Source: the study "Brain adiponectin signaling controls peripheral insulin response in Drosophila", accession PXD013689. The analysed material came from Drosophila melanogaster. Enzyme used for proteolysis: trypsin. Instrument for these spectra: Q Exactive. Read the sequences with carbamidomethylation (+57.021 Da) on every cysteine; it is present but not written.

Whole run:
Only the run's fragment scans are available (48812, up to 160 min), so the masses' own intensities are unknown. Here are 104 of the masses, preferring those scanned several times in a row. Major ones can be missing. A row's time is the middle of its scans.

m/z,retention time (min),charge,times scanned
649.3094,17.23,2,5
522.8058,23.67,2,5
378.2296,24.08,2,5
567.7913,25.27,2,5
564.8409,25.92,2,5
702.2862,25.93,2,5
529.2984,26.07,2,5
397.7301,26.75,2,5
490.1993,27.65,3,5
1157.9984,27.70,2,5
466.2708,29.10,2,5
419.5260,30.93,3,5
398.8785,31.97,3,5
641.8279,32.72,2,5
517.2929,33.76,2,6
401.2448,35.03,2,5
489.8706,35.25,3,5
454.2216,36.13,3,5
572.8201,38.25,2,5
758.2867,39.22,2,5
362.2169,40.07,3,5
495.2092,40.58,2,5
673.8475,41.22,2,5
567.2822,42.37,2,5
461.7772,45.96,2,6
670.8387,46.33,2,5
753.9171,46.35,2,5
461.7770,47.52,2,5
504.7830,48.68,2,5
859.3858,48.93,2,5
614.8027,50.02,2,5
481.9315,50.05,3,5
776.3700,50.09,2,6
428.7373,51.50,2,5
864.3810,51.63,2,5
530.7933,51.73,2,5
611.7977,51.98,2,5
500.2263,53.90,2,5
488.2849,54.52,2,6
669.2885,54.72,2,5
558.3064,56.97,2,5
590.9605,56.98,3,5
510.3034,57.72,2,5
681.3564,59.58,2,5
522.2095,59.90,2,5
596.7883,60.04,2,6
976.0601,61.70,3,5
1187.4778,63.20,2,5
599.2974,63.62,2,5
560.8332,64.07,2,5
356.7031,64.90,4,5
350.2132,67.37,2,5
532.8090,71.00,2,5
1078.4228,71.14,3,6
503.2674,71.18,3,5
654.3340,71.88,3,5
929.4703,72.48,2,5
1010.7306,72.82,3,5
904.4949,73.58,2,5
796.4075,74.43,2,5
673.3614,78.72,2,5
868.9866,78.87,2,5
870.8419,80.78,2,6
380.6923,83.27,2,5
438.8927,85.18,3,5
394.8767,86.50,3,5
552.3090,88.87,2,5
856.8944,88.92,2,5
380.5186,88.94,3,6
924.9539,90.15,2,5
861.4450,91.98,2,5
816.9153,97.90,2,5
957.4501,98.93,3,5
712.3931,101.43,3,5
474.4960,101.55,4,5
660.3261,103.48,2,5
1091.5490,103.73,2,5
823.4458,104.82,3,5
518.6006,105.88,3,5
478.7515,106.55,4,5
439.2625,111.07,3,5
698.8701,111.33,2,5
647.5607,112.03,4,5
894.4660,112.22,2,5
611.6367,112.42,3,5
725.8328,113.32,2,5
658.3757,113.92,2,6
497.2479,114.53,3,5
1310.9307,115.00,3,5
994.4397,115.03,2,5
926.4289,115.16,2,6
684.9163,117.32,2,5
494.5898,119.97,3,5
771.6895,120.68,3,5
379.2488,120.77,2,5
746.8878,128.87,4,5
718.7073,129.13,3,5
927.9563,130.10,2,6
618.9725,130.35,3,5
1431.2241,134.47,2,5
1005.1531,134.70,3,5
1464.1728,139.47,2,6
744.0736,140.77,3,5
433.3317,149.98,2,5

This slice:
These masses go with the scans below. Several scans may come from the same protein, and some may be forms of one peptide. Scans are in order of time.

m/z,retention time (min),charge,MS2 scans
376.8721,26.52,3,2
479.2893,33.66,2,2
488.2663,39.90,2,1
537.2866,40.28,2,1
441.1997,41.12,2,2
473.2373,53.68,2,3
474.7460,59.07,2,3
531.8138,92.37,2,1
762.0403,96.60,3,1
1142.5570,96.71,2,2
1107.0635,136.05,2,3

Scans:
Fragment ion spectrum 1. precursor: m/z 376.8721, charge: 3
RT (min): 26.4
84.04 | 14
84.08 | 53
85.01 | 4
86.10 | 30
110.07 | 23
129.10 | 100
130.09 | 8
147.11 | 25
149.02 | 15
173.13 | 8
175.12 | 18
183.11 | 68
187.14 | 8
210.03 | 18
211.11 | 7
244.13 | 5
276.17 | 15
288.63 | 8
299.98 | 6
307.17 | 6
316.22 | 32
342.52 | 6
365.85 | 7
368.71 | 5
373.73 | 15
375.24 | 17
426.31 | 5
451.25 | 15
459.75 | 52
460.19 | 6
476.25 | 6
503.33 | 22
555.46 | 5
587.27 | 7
Putative peptide: [Gln->pyro-Glu]-QVGDDKKVTR, high
Protein: Translocon-associated protein subunit gamma (CK01296, Q9VL69)
What each peak is: 84.04: a1, 84.08: immonium K-NH3, 175.12: y1, 183.11: a2, 211.11: b2, 244.13: internal DK, 276.17: y2, 316.22: y5²⁺, 373.73: y6²⁺, 375.24: y3, 459.75: y8²⁺, 503.33: y4

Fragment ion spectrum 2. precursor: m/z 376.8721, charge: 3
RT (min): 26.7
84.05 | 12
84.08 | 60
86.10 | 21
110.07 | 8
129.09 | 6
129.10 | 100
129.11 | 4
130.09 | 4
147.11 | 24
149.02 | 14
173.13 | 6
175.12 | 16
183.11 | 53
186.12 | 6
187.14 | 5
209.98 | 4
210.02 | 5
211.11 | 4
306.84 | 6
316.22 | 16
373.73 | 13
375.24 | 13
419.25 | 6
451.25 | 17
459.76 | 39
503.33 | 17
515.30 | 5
The same precursor as scan 1 and at about the same time. Recurring here: that scan's b2, y1, y3, y4, y5²⁺, y6²⁺ and y8²⁺.
Putative peptide: [Gln->pyro-Glu]-QVGDDKKVTR, high
Protein: Translocon-associated protein subunit gamma (CK01296, Q9VL69)
What each peak is: 84.05: a1, 84.08: immonium K-NH3, 175.12: y1, 183.11: a2, 211.11: b2, 306.84: y8³⁺, 316.22: y5²⁺, 373.73: y6²⁺, 375.24: y3, 459.76: y8²⁺, 503.33: y4

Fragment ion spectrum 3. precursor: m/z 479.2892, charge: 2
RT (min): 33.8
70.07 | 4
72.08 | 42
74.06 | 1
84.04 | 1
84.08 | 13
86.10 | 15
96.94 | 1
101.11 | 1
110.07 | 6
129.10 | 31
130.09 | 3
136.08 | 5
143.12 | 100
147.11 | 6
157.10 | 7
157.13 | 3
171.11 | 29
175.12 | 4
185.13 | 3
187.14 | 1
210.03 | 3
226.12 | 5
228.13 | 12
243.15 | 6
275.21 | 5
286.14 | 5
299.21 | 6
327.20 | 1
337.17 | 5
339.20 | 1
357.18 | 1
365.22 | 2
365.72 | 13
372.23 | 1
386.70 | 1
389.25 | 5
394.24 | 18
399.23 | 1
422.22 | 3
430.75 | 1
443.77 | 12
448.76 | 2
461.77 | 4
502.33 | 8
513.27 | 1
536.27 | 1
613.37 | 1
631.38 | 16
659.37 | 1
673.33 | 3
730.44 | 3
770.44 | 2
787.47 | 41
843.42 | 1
Putative peptide: AVGVELNKK, high
Protein: Glutathione S-transferase D1 (GstD1, P20432)
What each peak is: 72.08: immonium V, 84.04: immonium E-H2O, 84.08: immonium K-NH3, 86.10: immonium L/I, 101.11: immonium K, 129.10: y1-H2O, 130.09: y1-NH3, 143.12: a2, 147.11: y1, 157.10: internal VG, 171.11: b2, 228.13: b3, 243.15: internal NK, 275.21: y2, 286.14: internal GVE, 299.21: a4, 327.20: b4, 357.18: internal ELN, 365.72: y6²⁺, 372.23: y3-NH3, 389.25: y3, 394.24: y7²⁺, 443.77: y8²⁺, 502.33: y4, 613.37: y5-H2O, 631.38: y5, 730.44: y6, 770.44: y7-NH3, 787.47: y7

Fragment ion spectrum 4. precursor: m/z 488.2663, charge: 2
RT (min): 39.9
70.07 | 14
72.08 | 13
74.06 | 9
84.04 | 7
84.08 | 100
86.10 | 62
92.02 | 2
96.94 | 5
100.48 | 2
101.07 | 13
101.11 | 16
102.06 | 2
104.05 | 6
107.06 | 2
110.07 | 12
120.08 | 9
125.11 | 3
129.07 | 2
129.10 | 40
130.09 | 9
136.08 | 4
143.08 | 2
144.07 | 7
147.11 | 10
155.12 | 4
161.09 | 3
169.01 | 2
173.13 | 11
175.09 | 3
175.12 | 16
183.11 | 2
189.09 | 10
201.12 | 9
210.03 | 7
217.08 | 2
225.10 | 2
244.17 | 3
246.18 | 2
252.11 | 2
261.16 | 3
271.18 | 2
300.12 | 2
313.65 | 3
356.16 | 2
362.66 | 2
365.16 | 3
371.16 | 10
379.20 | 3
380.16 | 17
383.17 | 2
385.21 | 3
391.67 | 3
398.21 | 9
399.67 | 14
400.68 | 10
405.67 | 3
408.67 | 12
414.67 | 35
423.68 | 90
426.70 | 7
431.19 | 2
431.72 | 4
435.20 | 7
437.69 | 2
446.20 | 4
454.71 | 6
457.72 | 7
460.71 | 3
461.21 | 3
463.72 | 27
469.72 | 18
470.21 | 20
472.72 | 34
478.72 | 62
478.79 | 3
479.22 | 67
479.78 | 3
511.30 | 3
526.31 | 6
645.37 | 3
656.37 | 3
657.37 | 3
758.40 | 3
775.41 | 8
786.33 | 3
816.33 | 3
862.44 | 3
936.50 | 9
Putative peptide: LSTYLHNK, high
Protein: Nucleolar protein 56 (Nop56, Q95WY3)
What each peak is: 74.06: immonium T, 84.08: immonium K-NH3, 86.10: immonium L/I, 101.11: immonium K, 110.07: immonium H, 129.10: y1-H2O, 130.09: y1-NH3, 136.08: immonium Y, 147.11: y1, 173.13: a2, 183.11: b2-H2O, 201.12: b2, 261.16: y2, 379.20: y6-H2O²⁺, 398.21: y3, 431.72: y7²⁺, 511.30: y4, 775.41: y6, 862.44: y7

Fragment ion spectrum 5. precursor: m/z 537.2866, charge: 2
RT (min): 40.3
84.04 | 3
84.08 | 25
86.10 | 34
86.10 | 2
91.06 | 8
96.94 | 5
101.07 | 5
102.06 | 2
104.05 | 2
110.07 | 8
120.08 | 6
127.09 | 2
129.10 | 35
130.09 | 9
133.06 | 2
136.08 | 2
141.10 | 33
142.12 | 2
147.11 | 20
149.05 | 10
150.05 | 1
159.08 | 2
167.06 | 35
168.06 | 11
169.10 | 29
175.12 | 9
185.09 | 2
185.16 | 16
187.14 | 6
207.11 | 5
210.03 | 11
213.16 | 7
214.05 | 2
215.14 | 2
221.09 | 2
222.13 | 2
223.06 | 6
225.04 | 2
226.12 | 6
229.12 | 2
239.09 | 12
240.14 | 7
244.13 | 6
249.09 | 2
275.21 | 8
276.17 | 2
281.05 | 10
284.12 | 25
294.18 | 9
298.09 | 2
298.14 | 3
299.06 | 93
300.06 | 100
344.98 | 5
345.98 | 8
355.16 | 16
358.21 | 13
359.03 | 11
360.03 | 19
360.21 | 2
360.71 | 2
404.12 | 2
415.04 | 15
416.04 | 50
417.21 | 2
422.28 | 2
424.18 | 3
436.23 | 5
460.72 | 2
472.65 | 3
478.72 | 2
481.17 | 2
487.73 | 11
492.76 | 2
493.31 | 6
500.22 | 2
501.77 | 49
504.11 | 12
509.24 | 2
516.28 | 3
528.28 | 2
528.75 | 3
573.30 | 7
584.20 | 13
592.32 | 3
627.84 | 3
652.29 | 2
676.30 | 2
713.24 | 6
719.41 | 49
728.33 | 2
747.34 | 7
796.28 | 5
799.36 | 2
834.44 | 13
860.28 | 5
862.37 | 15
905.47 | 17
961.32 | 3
Putative peptide: APADPEAFKK, high
Protein: Glutathione S-transferase D1 (GstD1, P20432)
What each peak is: 84.04: immonium E-H2O, 84.08: immonium K-NH3, 102.06: immonium E, 120.08: immonium F, 129.10: y1-H2O, 130.09: y1-NH3, 141.10: a2, 147.11: y1, 169.10: b2, 222.13: b3-H2O, 240.14: b3, 275.21: y2, 284.12: internal PAD, 298.14: internal PEA, 355.16: b4, 422.28: y3, 492.76: y9-H2O²⁺, 493.31: y4, 501.77: y9²⁺, 528.28: precursor-H2O²⁺, 652.29: b7, 719.41: y6, 799.36: b8, 834.44: y7, 905.47: y8

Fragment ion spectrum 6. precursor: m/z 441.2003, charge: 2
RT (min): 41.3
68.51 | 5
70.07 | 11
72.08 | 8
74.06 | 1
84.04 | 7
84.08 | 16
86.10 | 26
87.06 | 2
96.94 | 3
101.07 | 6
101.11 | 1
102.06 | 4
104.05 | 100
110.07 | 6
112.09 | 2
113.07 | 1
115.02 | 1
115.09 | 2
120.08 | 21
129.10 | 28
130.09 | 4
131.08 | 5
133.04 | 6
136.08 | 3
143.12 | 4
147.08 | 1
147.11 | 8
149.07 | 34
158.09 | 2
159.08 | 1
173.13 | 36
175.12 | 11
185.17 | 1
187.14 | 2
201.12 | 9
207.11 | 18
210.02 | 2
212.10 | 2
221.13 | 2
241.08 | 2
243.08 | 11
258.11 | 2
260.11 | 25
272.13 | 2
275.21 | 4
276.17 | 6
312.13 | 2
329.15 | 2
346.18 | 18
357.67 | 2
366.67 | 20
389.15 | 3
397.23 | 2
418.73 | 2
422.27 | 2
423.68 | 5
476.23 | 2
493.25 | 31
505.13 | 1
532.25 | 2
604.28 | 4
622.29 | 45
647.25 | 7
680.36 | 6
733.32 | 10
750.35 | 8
Putative peptide: MQEFGNR, high
Protein: LD34461p (Tom20, Q95RF6)
What each peak is: 84.04: immonium E-H2O, 87.06: immonium N, 101.07: immonium Q, 102.06: immonium E, 104.05: immonium M, 112.09: immonium R-NH3, 120.08: immonium F, 158.09: y1-NH3, 175.12: y1, 243.08: b2-NH3, 258.11: internal QE, 260.11: b2, 272.13: y2-NH3, 329.15: y3-NH3, 346.18: y3, 366.67: y6-H2O²⁺, 389.15: b3, 476.23: y4-NH3, 493.25: y4, 604.28: y5-H2O, 622.29: y5, 733.32: y6-NH3, 750.35: y6

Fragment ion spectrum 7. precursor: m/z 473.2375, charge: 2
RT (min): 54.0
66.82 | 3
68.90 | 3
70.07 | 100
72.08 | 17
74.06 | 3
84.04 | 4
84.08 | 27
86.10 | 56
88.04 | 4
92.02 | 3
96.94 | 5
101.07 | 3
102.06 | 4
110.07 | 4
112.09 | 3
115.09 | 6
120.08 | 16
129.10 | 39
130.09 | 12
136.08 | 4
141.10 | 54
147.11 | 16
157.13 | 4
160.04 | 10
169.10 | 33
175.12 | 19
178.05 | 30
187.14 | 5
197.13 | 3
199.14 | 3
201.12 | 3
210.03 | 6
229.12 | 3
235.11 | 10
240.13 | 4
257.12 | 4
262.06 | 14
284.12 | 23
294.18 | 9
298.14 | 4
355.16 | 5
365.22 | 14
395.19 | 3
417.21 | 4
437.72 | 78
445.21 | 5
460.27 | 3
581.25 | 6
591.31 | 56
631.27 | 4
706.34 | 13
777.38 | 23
Against scan 5, this peptide measures about 128.10 Da lighter. Recurring here: scan 5's b2, b3, b4 and y1. Moved by the same mass: scan 5's y3 to 294.18 (y2 here), y4 to 365.22 (y3 here), y6 to 591.31 (y5 here), y7 to 706.34 (y6 here), y8 to 777.38 (y7 here).
Putative peptide: APADPEAFK, high
Protein: Glutathione S-transferase D1 (GstD1, P20432)
What each peak is: 70.07: immonium P, 84.04: immonium E-H2O, 84.08: immonium K-NH3, 88.04: immonium D, 102.06: immonium E, 120.08: immonium F, 129.10: y1-H2O, 130.09: y1-NH3, 141.10: a2, 147.11: y1, 169.10: b2, 240.13: b3, 284.12: internal PAD, 294.18: y2, 298.14: internal PEA, 355.16: b4, 365.22: y3, 437.72: y8²⁺, 445.21: internal PEAF, 581.25: b6, 591.31: y5, 706.34: y6, 777.38: y7

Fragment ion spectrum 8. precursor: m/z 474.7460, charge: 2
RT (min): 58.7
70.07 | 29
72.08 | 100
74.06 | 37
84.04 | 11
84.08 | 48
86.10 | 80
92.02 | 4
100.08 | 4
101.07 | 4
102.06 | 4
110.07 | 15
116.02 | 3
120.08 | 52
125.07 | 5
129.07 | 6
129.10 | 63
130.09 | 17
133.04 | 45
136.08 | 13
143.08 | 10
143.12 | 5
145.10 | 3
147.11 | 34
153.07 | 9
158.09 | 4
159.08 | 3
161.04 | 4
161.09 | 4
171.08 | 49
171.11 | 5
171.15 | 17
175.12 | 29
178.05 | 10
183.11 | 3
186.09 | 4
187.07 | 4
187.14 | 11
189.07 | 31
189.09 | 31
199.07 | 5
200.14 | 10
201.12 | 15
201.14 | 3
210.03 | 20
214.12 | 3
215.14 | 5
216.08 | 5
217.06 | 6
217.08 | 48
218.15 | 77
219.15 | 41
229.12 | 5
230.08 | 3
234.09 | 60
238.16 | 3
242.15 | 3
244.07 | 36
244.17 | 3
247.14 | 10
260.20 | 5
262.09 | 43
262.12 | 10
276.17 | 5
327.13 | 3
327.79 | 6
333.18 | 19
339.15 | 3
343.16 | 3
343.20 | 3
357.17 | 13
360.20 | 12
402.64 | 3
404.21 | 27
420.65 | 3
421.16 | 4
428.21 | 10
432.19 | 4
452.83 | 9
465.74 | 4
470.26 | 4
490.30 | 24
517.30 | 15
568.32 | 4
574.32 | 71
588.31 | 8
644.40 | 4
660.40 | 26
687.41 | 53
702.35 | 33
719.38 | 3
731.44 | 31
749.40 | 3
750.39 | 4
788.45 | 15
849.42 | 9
Putative peptide: CTLGIADAK, high
Protein: Nucleolar protein 56 (Nop56, Q95WY3)
What each peak is: 74.06: immonium T, 84.08: immonium K-NH3, 86.10: immonium L/I, 129.10: y1-H2O, 130.09: y1-NH3, 133.04: a1, 147.11: y1, 200.14: y2-H2O, 201.12: y2-NH3, 218.15: y2, 234.09: a2, 242.15: internal GIA, 244.07: b2-H2O, 262.09: b2, 333.18: y3, 404.21: y4, 432.19: b4, 465.74: precursor-H2O²⁺, 517.30: y5, 574.32: y6, 687.41: y7, 788.45: y8

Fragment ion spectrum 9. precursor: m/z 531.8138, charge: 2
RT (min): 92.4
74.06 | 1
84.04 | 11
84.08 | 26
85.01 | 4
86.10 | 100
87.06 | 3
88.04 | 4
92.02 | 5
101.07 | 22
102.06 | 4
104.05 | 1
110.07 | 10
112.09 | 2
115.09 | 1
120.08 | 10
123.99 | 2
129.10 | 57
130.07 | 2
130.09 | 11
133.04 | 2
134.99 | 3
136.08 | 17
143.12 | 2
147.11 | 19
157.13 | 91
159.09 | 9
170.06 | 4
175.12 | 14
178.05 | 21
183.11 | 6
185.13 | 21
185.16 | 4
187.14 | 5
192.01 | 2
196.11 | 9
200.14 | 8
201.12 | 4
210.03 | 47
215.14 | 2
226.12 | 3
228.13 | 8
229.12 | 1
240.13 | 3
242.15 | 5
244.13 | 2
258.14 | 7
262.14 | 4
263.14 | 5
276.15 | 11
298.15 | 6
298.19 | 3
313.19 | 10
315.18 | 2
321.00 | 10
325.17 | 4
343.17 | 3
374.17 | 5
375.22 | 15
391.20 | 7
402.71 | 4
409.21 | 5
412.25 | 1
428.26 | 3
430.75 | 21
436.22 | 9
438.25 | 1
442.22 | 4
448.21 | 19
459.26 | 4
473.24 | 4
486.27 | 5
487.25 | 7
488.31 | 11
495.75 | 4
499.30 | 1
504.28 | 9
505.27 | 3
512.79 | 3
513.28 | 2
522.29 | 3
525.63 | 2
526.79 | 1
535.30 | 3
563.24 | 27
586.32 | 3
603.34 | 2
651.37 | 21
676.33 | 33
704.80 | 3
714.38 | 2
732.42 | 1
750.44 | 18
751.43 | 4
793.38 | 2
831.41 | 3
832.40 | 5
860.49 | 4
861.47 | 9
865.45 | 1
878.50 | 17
Putative peptide: AIQVYLVEK, high
Protein: Glutathione S-transferase D1 (GstD1, P20432)
What each peak is: 84.04: immonium E-H2O, 84.08: immonium K-NH3, 86.10: immonium L/I, 101.07: immonium Q, 102.06: immonium E, 129.10: y1-H2O, 130.09: y1-NH3, 136.08: immonium Y, 147.11: y1, 157.13: a2, 185.13: b2, 200.14: internal QV-CO, 201.12: internal VE-CO, 228.13: internal QV, 229.12: internal VE, 242.15: internal IQ, 258.14: y2-H2O, 263.14: internal VY, 276.15: y2, 313.19: b3, 375.22: y3, 391.20: internal QVY, 412.25: b4, 430.75: y7-H2O²⁺, 488.31: y4, 504.28: internal IQVY, 505.27: internal YLVE, 651.37: y5, 750.44: y6, 860.49: y7-H2O, 861.47: y7-NH3, 878.50: y7

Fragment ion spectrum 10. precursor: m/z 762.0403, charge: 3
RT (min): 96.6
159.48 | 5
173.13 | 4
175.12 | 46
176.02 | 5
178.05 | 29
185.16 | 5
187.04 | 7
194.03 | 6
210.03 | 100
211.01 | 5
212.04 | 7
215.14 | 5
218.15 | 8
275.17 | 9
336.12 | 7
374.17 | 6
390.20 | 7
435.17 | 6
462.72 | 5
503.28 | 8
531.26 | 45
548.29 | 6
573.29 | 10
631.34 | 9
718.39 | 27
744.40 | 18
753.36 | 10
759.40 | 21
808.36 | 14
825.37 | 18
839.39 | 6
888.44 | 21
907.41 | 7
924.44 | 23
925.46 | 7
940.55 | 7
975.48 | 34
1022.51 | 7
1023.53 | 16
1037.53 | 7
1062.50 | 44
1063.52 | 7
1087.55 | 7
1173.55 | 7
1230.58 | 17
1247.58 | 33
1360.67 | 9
Putative peptide: AAEGNDGPIVLGQSSEQQLDGAK, high
Protein: LD34461p (Tom20, Q95RF6)
What each peak is: 218.15: y2, 275.17: y3, 390.20: y4, 503.28: y5, 631.34: y6, 759.40: y7, 825.37: b9, 888.44: y8, 907.41: b10-NH3, 924.44: b10, 975.48: y9, 1037.53: b11, 1062.50: y10, 1247.58: y12, 1360.67: y13

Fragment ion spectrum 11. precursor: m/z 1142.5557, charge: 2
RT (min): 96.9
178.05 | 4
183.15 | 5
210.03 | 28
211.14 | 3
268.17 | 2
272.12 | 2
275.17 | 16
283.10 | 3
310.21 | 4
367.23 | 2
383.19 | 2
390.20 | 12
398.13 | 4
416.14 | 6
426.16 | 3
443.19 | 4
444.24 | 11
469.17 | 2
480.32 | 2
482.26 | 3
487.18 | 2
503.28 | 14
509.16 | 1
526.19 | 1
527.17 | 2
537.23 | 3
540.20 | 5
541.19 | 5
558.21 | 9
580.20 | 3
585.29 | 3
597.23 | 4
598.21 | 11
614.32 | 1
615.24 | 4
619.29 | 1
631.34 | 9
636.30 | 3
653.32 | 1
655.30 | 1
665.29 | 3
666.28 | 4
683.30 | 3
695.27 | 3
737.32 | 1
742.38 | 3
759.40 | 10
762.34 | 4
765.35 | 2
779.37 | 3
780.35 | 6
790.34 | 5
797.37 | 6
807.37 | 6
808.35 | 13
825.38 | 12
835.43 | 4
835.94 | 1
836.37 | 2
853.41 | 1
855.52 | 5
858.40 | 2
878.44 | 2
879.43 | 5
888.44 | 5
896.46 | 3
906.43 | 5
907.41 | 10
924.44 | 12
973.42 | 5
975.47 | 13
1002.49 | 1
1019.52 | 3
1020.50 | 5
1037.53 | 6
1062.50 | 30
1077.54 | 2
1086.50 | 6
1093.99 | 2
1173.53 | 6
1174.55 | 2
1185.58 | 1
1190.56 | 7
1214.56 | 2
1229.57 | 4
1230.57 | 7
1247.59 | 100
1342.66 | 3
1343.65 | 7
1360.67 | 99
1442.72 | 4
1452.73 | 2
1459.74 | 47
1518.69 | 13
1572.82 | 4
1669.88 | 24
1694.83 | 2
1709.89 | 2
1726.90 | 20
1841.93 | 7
Same neutral mass as scan 10, in a different charge state and at about the same time. Shared peaks include scan 10's y5, y6, y7, y8, y9, y10, y12 and y13.
Putative peptide: AAEGNDGPIVLGQSSEQQLDGAK, high
Protein: LD34461p (Tom20, Q95RF6)
What each peak is: 183.15: internal PI-CO, 211.14: internal PI, 268.17: internal GPI, 272.12: b3, 275.17: y3, 310.21: internal PIV, 367.23: internal GPIV, 383.19: internal DGPI, 390.20: y4, 416.14: internal EGND, 426.16: b5-NH3, 443.19: b5, 480.32: internal PIVLG, 503.28: y5, 540.20: b6-H2O, 541.19: b6-NH3, 558.21: b6, 597.23: b7-H2O, 598.21: b7-NH3, 614.32: y6-NH3, 615.24: b7, 631.34: y6, 742.38: y7-NH3, 759.40: y7, 797.37: a9, 807.37: b9-H2O, 808.35: b9-NH3, 825.38: b9, 888.44: y8, 906.43: b10-H2O, 907.41: b10-NH3, 924.44: b10, 975.47: y9, 1019.52: b11-H2O, 1020.50: b11-NH3, 1037.53: b11, 1062.50: y10, 1173.53: y11-NH3, 1190.56: y11, 1229.57: y12-H2O, 1230.57: y12-NH3, 1247.59: y12, 1342.66: y13-H2O, 1343.65: y13-NH3, 1360.67: y13, 1442.72: y14-NH3, 1459.74: y14, 1572.82: y15, 1669.88: y16, 1709.89: y17-NH3, 1726.90: y17, 1841.93: y18

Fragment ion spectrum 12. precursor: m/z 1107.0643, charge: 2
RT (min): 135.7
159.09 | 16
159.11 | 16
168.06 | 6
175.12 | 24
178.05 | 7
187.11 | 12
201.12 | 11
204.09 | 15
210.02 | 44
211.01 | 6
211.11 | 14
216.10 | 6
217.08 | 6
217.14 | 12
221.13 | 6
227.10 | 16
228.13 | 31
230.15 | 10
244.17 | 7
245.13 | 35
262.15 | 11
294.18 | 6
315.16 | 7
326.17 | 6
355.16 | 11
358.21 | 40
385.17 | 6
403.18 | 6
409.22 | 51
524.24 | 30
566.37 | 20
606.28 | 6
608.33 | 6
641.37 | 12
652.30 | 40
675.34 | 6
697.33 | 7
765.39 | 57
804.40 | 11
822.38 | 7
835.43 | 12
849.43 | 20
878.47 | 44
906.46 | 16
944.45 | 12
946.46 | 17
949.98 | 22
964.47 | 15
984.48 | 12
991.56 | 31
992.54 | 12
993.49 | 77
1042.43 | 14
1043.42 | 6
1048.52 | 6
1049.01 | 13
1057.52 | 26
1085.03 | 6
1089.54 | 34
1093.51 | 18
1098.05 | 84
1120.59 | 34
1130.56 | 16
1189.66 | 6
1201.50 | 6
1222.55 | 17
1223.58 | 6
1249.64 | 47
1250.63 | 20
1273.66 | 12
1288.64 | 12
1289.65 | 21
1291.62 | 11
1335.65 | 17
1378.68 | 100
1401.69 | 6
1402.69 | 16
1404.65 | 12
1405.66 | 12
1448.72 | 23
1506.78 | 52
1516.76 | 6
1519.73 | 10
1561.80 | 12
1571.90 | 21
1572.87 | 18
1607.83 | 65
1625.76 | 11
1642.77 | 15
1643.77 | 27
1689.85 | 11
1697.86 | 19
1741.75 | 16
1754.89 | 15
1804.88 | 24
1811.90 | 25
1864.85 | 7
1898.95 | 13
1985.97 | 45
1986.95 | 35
Putative peptide: VQSSGFTKEEELLLQDFSR, fairly high
Protein: Translocon-associated protein subunit gamma (CK01296, Q9VL69)
What each peak is: 175.12: y1, 211.11: b2-NH3, 216.10: internal QS, 228.13: b2, 230.15: internal TK, 262.15: y2, 315.16: b3, 385.17: b4-NH3, 409.22: y3, 524.24: y4, 606.28: b6, 652.30: y5, 765.39: y6, 804.40: y13²⁺, 835.43: b8, 878.47: y7, 906.46: y15²⁺, 946.46: b9-H2O, 949.98: y16²⁺, 964.47: b9, 984.48: y17-H2O²⁺, 991.56: y8, 993.49: y17²⁺, 1048.52: y18-H2O²⁺, 1049.01: y18-NH3²⁺, 1057.52: y18²⁺, 1093.51: b10, 1098.05: precursor-H2O²⁺, 1120.59: y9, 1222.55: b11, 1249.64: y10, 1335.65: b12, 1378.68: y11, 1448.72: b13, 1506.78: y12, 1561.80: b14, 1607.83: y13, 1689.85: b15, 1754.89: y14, 1804.88: b16, 1811.90: y15, 1898.95: y16, 1985.97: y17

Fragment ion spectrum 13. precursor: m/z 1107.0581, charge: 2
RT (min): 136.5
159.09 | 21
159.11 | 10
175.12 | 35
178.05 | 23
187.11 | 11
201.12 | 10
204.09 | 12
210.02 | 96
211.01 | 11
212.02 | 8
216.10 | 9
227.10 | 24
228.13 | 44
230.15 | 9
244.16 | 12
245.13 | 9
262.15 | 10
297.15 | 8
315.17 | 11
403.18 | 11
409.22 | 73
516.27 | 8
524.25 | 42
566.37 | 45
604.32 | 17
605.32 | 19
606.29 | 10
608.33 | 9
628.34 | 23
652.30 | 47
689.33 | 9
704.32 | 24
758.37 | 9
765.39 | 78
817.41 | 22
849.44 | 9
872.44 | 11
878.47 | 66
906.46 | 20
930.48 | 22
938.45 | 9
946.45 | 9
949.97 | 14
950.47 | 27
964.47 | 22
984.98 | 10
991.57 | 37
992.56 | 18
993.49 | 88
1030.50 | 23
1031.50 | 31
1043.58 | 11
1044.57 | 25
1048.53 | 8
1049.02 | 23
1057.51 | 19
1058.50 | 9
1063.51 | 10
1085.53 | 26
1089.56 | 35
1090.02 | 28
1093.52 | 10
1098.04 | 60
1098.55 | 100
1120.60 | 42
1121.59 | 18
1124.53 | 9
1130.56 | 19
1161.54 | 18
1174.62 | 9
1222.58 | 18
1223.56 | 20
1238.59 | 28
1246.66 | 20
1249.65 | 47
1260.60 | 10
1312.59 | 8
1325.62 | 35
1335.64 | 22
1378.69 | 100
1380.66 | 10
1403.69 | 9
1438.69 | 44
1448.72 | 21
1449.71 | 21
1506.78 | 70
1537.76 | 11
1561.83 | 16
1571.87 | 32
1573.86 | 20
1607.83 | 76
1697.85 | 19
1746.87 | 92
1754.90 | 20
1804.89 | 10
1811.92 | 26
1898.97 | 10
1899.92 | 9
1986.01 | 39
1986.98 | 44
The same precursor as scan 12. The peaks in common include scan 12's y14, y15, y15²⁺, y16, y16²⁺, y17, y17²⁺ and y18²⁺.
Putative peptide: VQSSGFTKEEELLLQDFSR, high
Protein: Translocon-associated protein subunit gamma (CK01296, Q9VL69)
What each peak is: 175.12: y1, 216.10: internal QS, 228.13: b2, 230.15: internal TK, 262.15: y2, 297.15: b3-H2O, 315.17: b3, 409.22: y3, 524.25: y4, 606.29: b6, 652.30: y5, 689.33: b7-H2O, 765.39: y6, 817.41: b8-H2O, 878.47: y7, 906.46: y15²⁺, 946.45: b9-H2O, 949.97: y16²⁺, 950.47: y16²⁺ isotope, 964.47: b9, 984.98: y17-NH3²⁺, 991.57: y8, 993.49: y17²⁺, 1048.53: y18-H2O²⁺, 1049.02: y18-NH3²⁺, 1057.51: y18²⁺, 1093.52: b10, 1098.04: precursor-H2O²⁺, 1098.55: precursor-NH3²⁺, 1120.60: y9, 1222.58: b11, 1249.65: y10, 1335.64: b12, 1378.69: y11, 1448.72: b13, 1506.78: y12, 1561.83: b14, 1607.83: y13, 1754.90: y14, 1804.89: b16, 1811.92: y15, 1898.97: y16, 1986.01: y17

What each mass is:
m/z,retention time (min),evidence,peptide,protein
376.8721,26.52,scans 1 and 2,[Gln->pyro-Glu]-QVGDDKKVTR,Translocon-associated protein subunit gamma (Q9VL69)
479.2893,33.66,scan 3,AVGVELNKK,GstD1
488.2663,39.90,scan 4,LSTYLHNK,Nop56
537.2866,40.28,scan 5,APADPEAFKK,GstD1
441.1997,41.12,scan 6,MQEFGNR,Tom20
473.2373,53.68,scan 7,APADPEAFK,GstD1
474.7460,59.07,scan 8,CTLGIADAK,Nop56
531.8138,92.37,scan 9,AIQVYLVEK,GstD1
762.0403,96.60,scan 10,AAEGNDGPIVLGQSSEQQLDGAK,Tom20
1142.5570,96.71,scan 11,AAEGNDGPIVLGQSSEQQLDGAK,Tom20
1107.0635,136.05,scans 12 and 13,VQSSGFTKEEELLLQDFSR,Translocon-associated protein subunit gamma (Q9VL69)

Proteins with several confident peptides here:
- Scans 1, 2, 12 and 13: 2 peptides of Translocon-associated protein subunit gamma (CK01296, Q9VL69). These scans cover residues 9-27 and 108-117 of its 190 residues.
- Scans 3, 5, 7 and 9: 4 peptides of Glutathione S-transferase D1 (GstD1, P20432). These scans cover residues 22-30, 68-76 and 121-130 of its 209 residues.
- Scans 4 and 8: 2 peptides of Nucleolar protein 56 (Nop56, Q95WY3). These scans cover residues 92-100 and 282-289 of its 496 residues.
- Scans 6, 10 and 11: 2 peptides of LD34461p (Tom20, Q95RF6). These scans cover residues 127-156 of its 171 residues.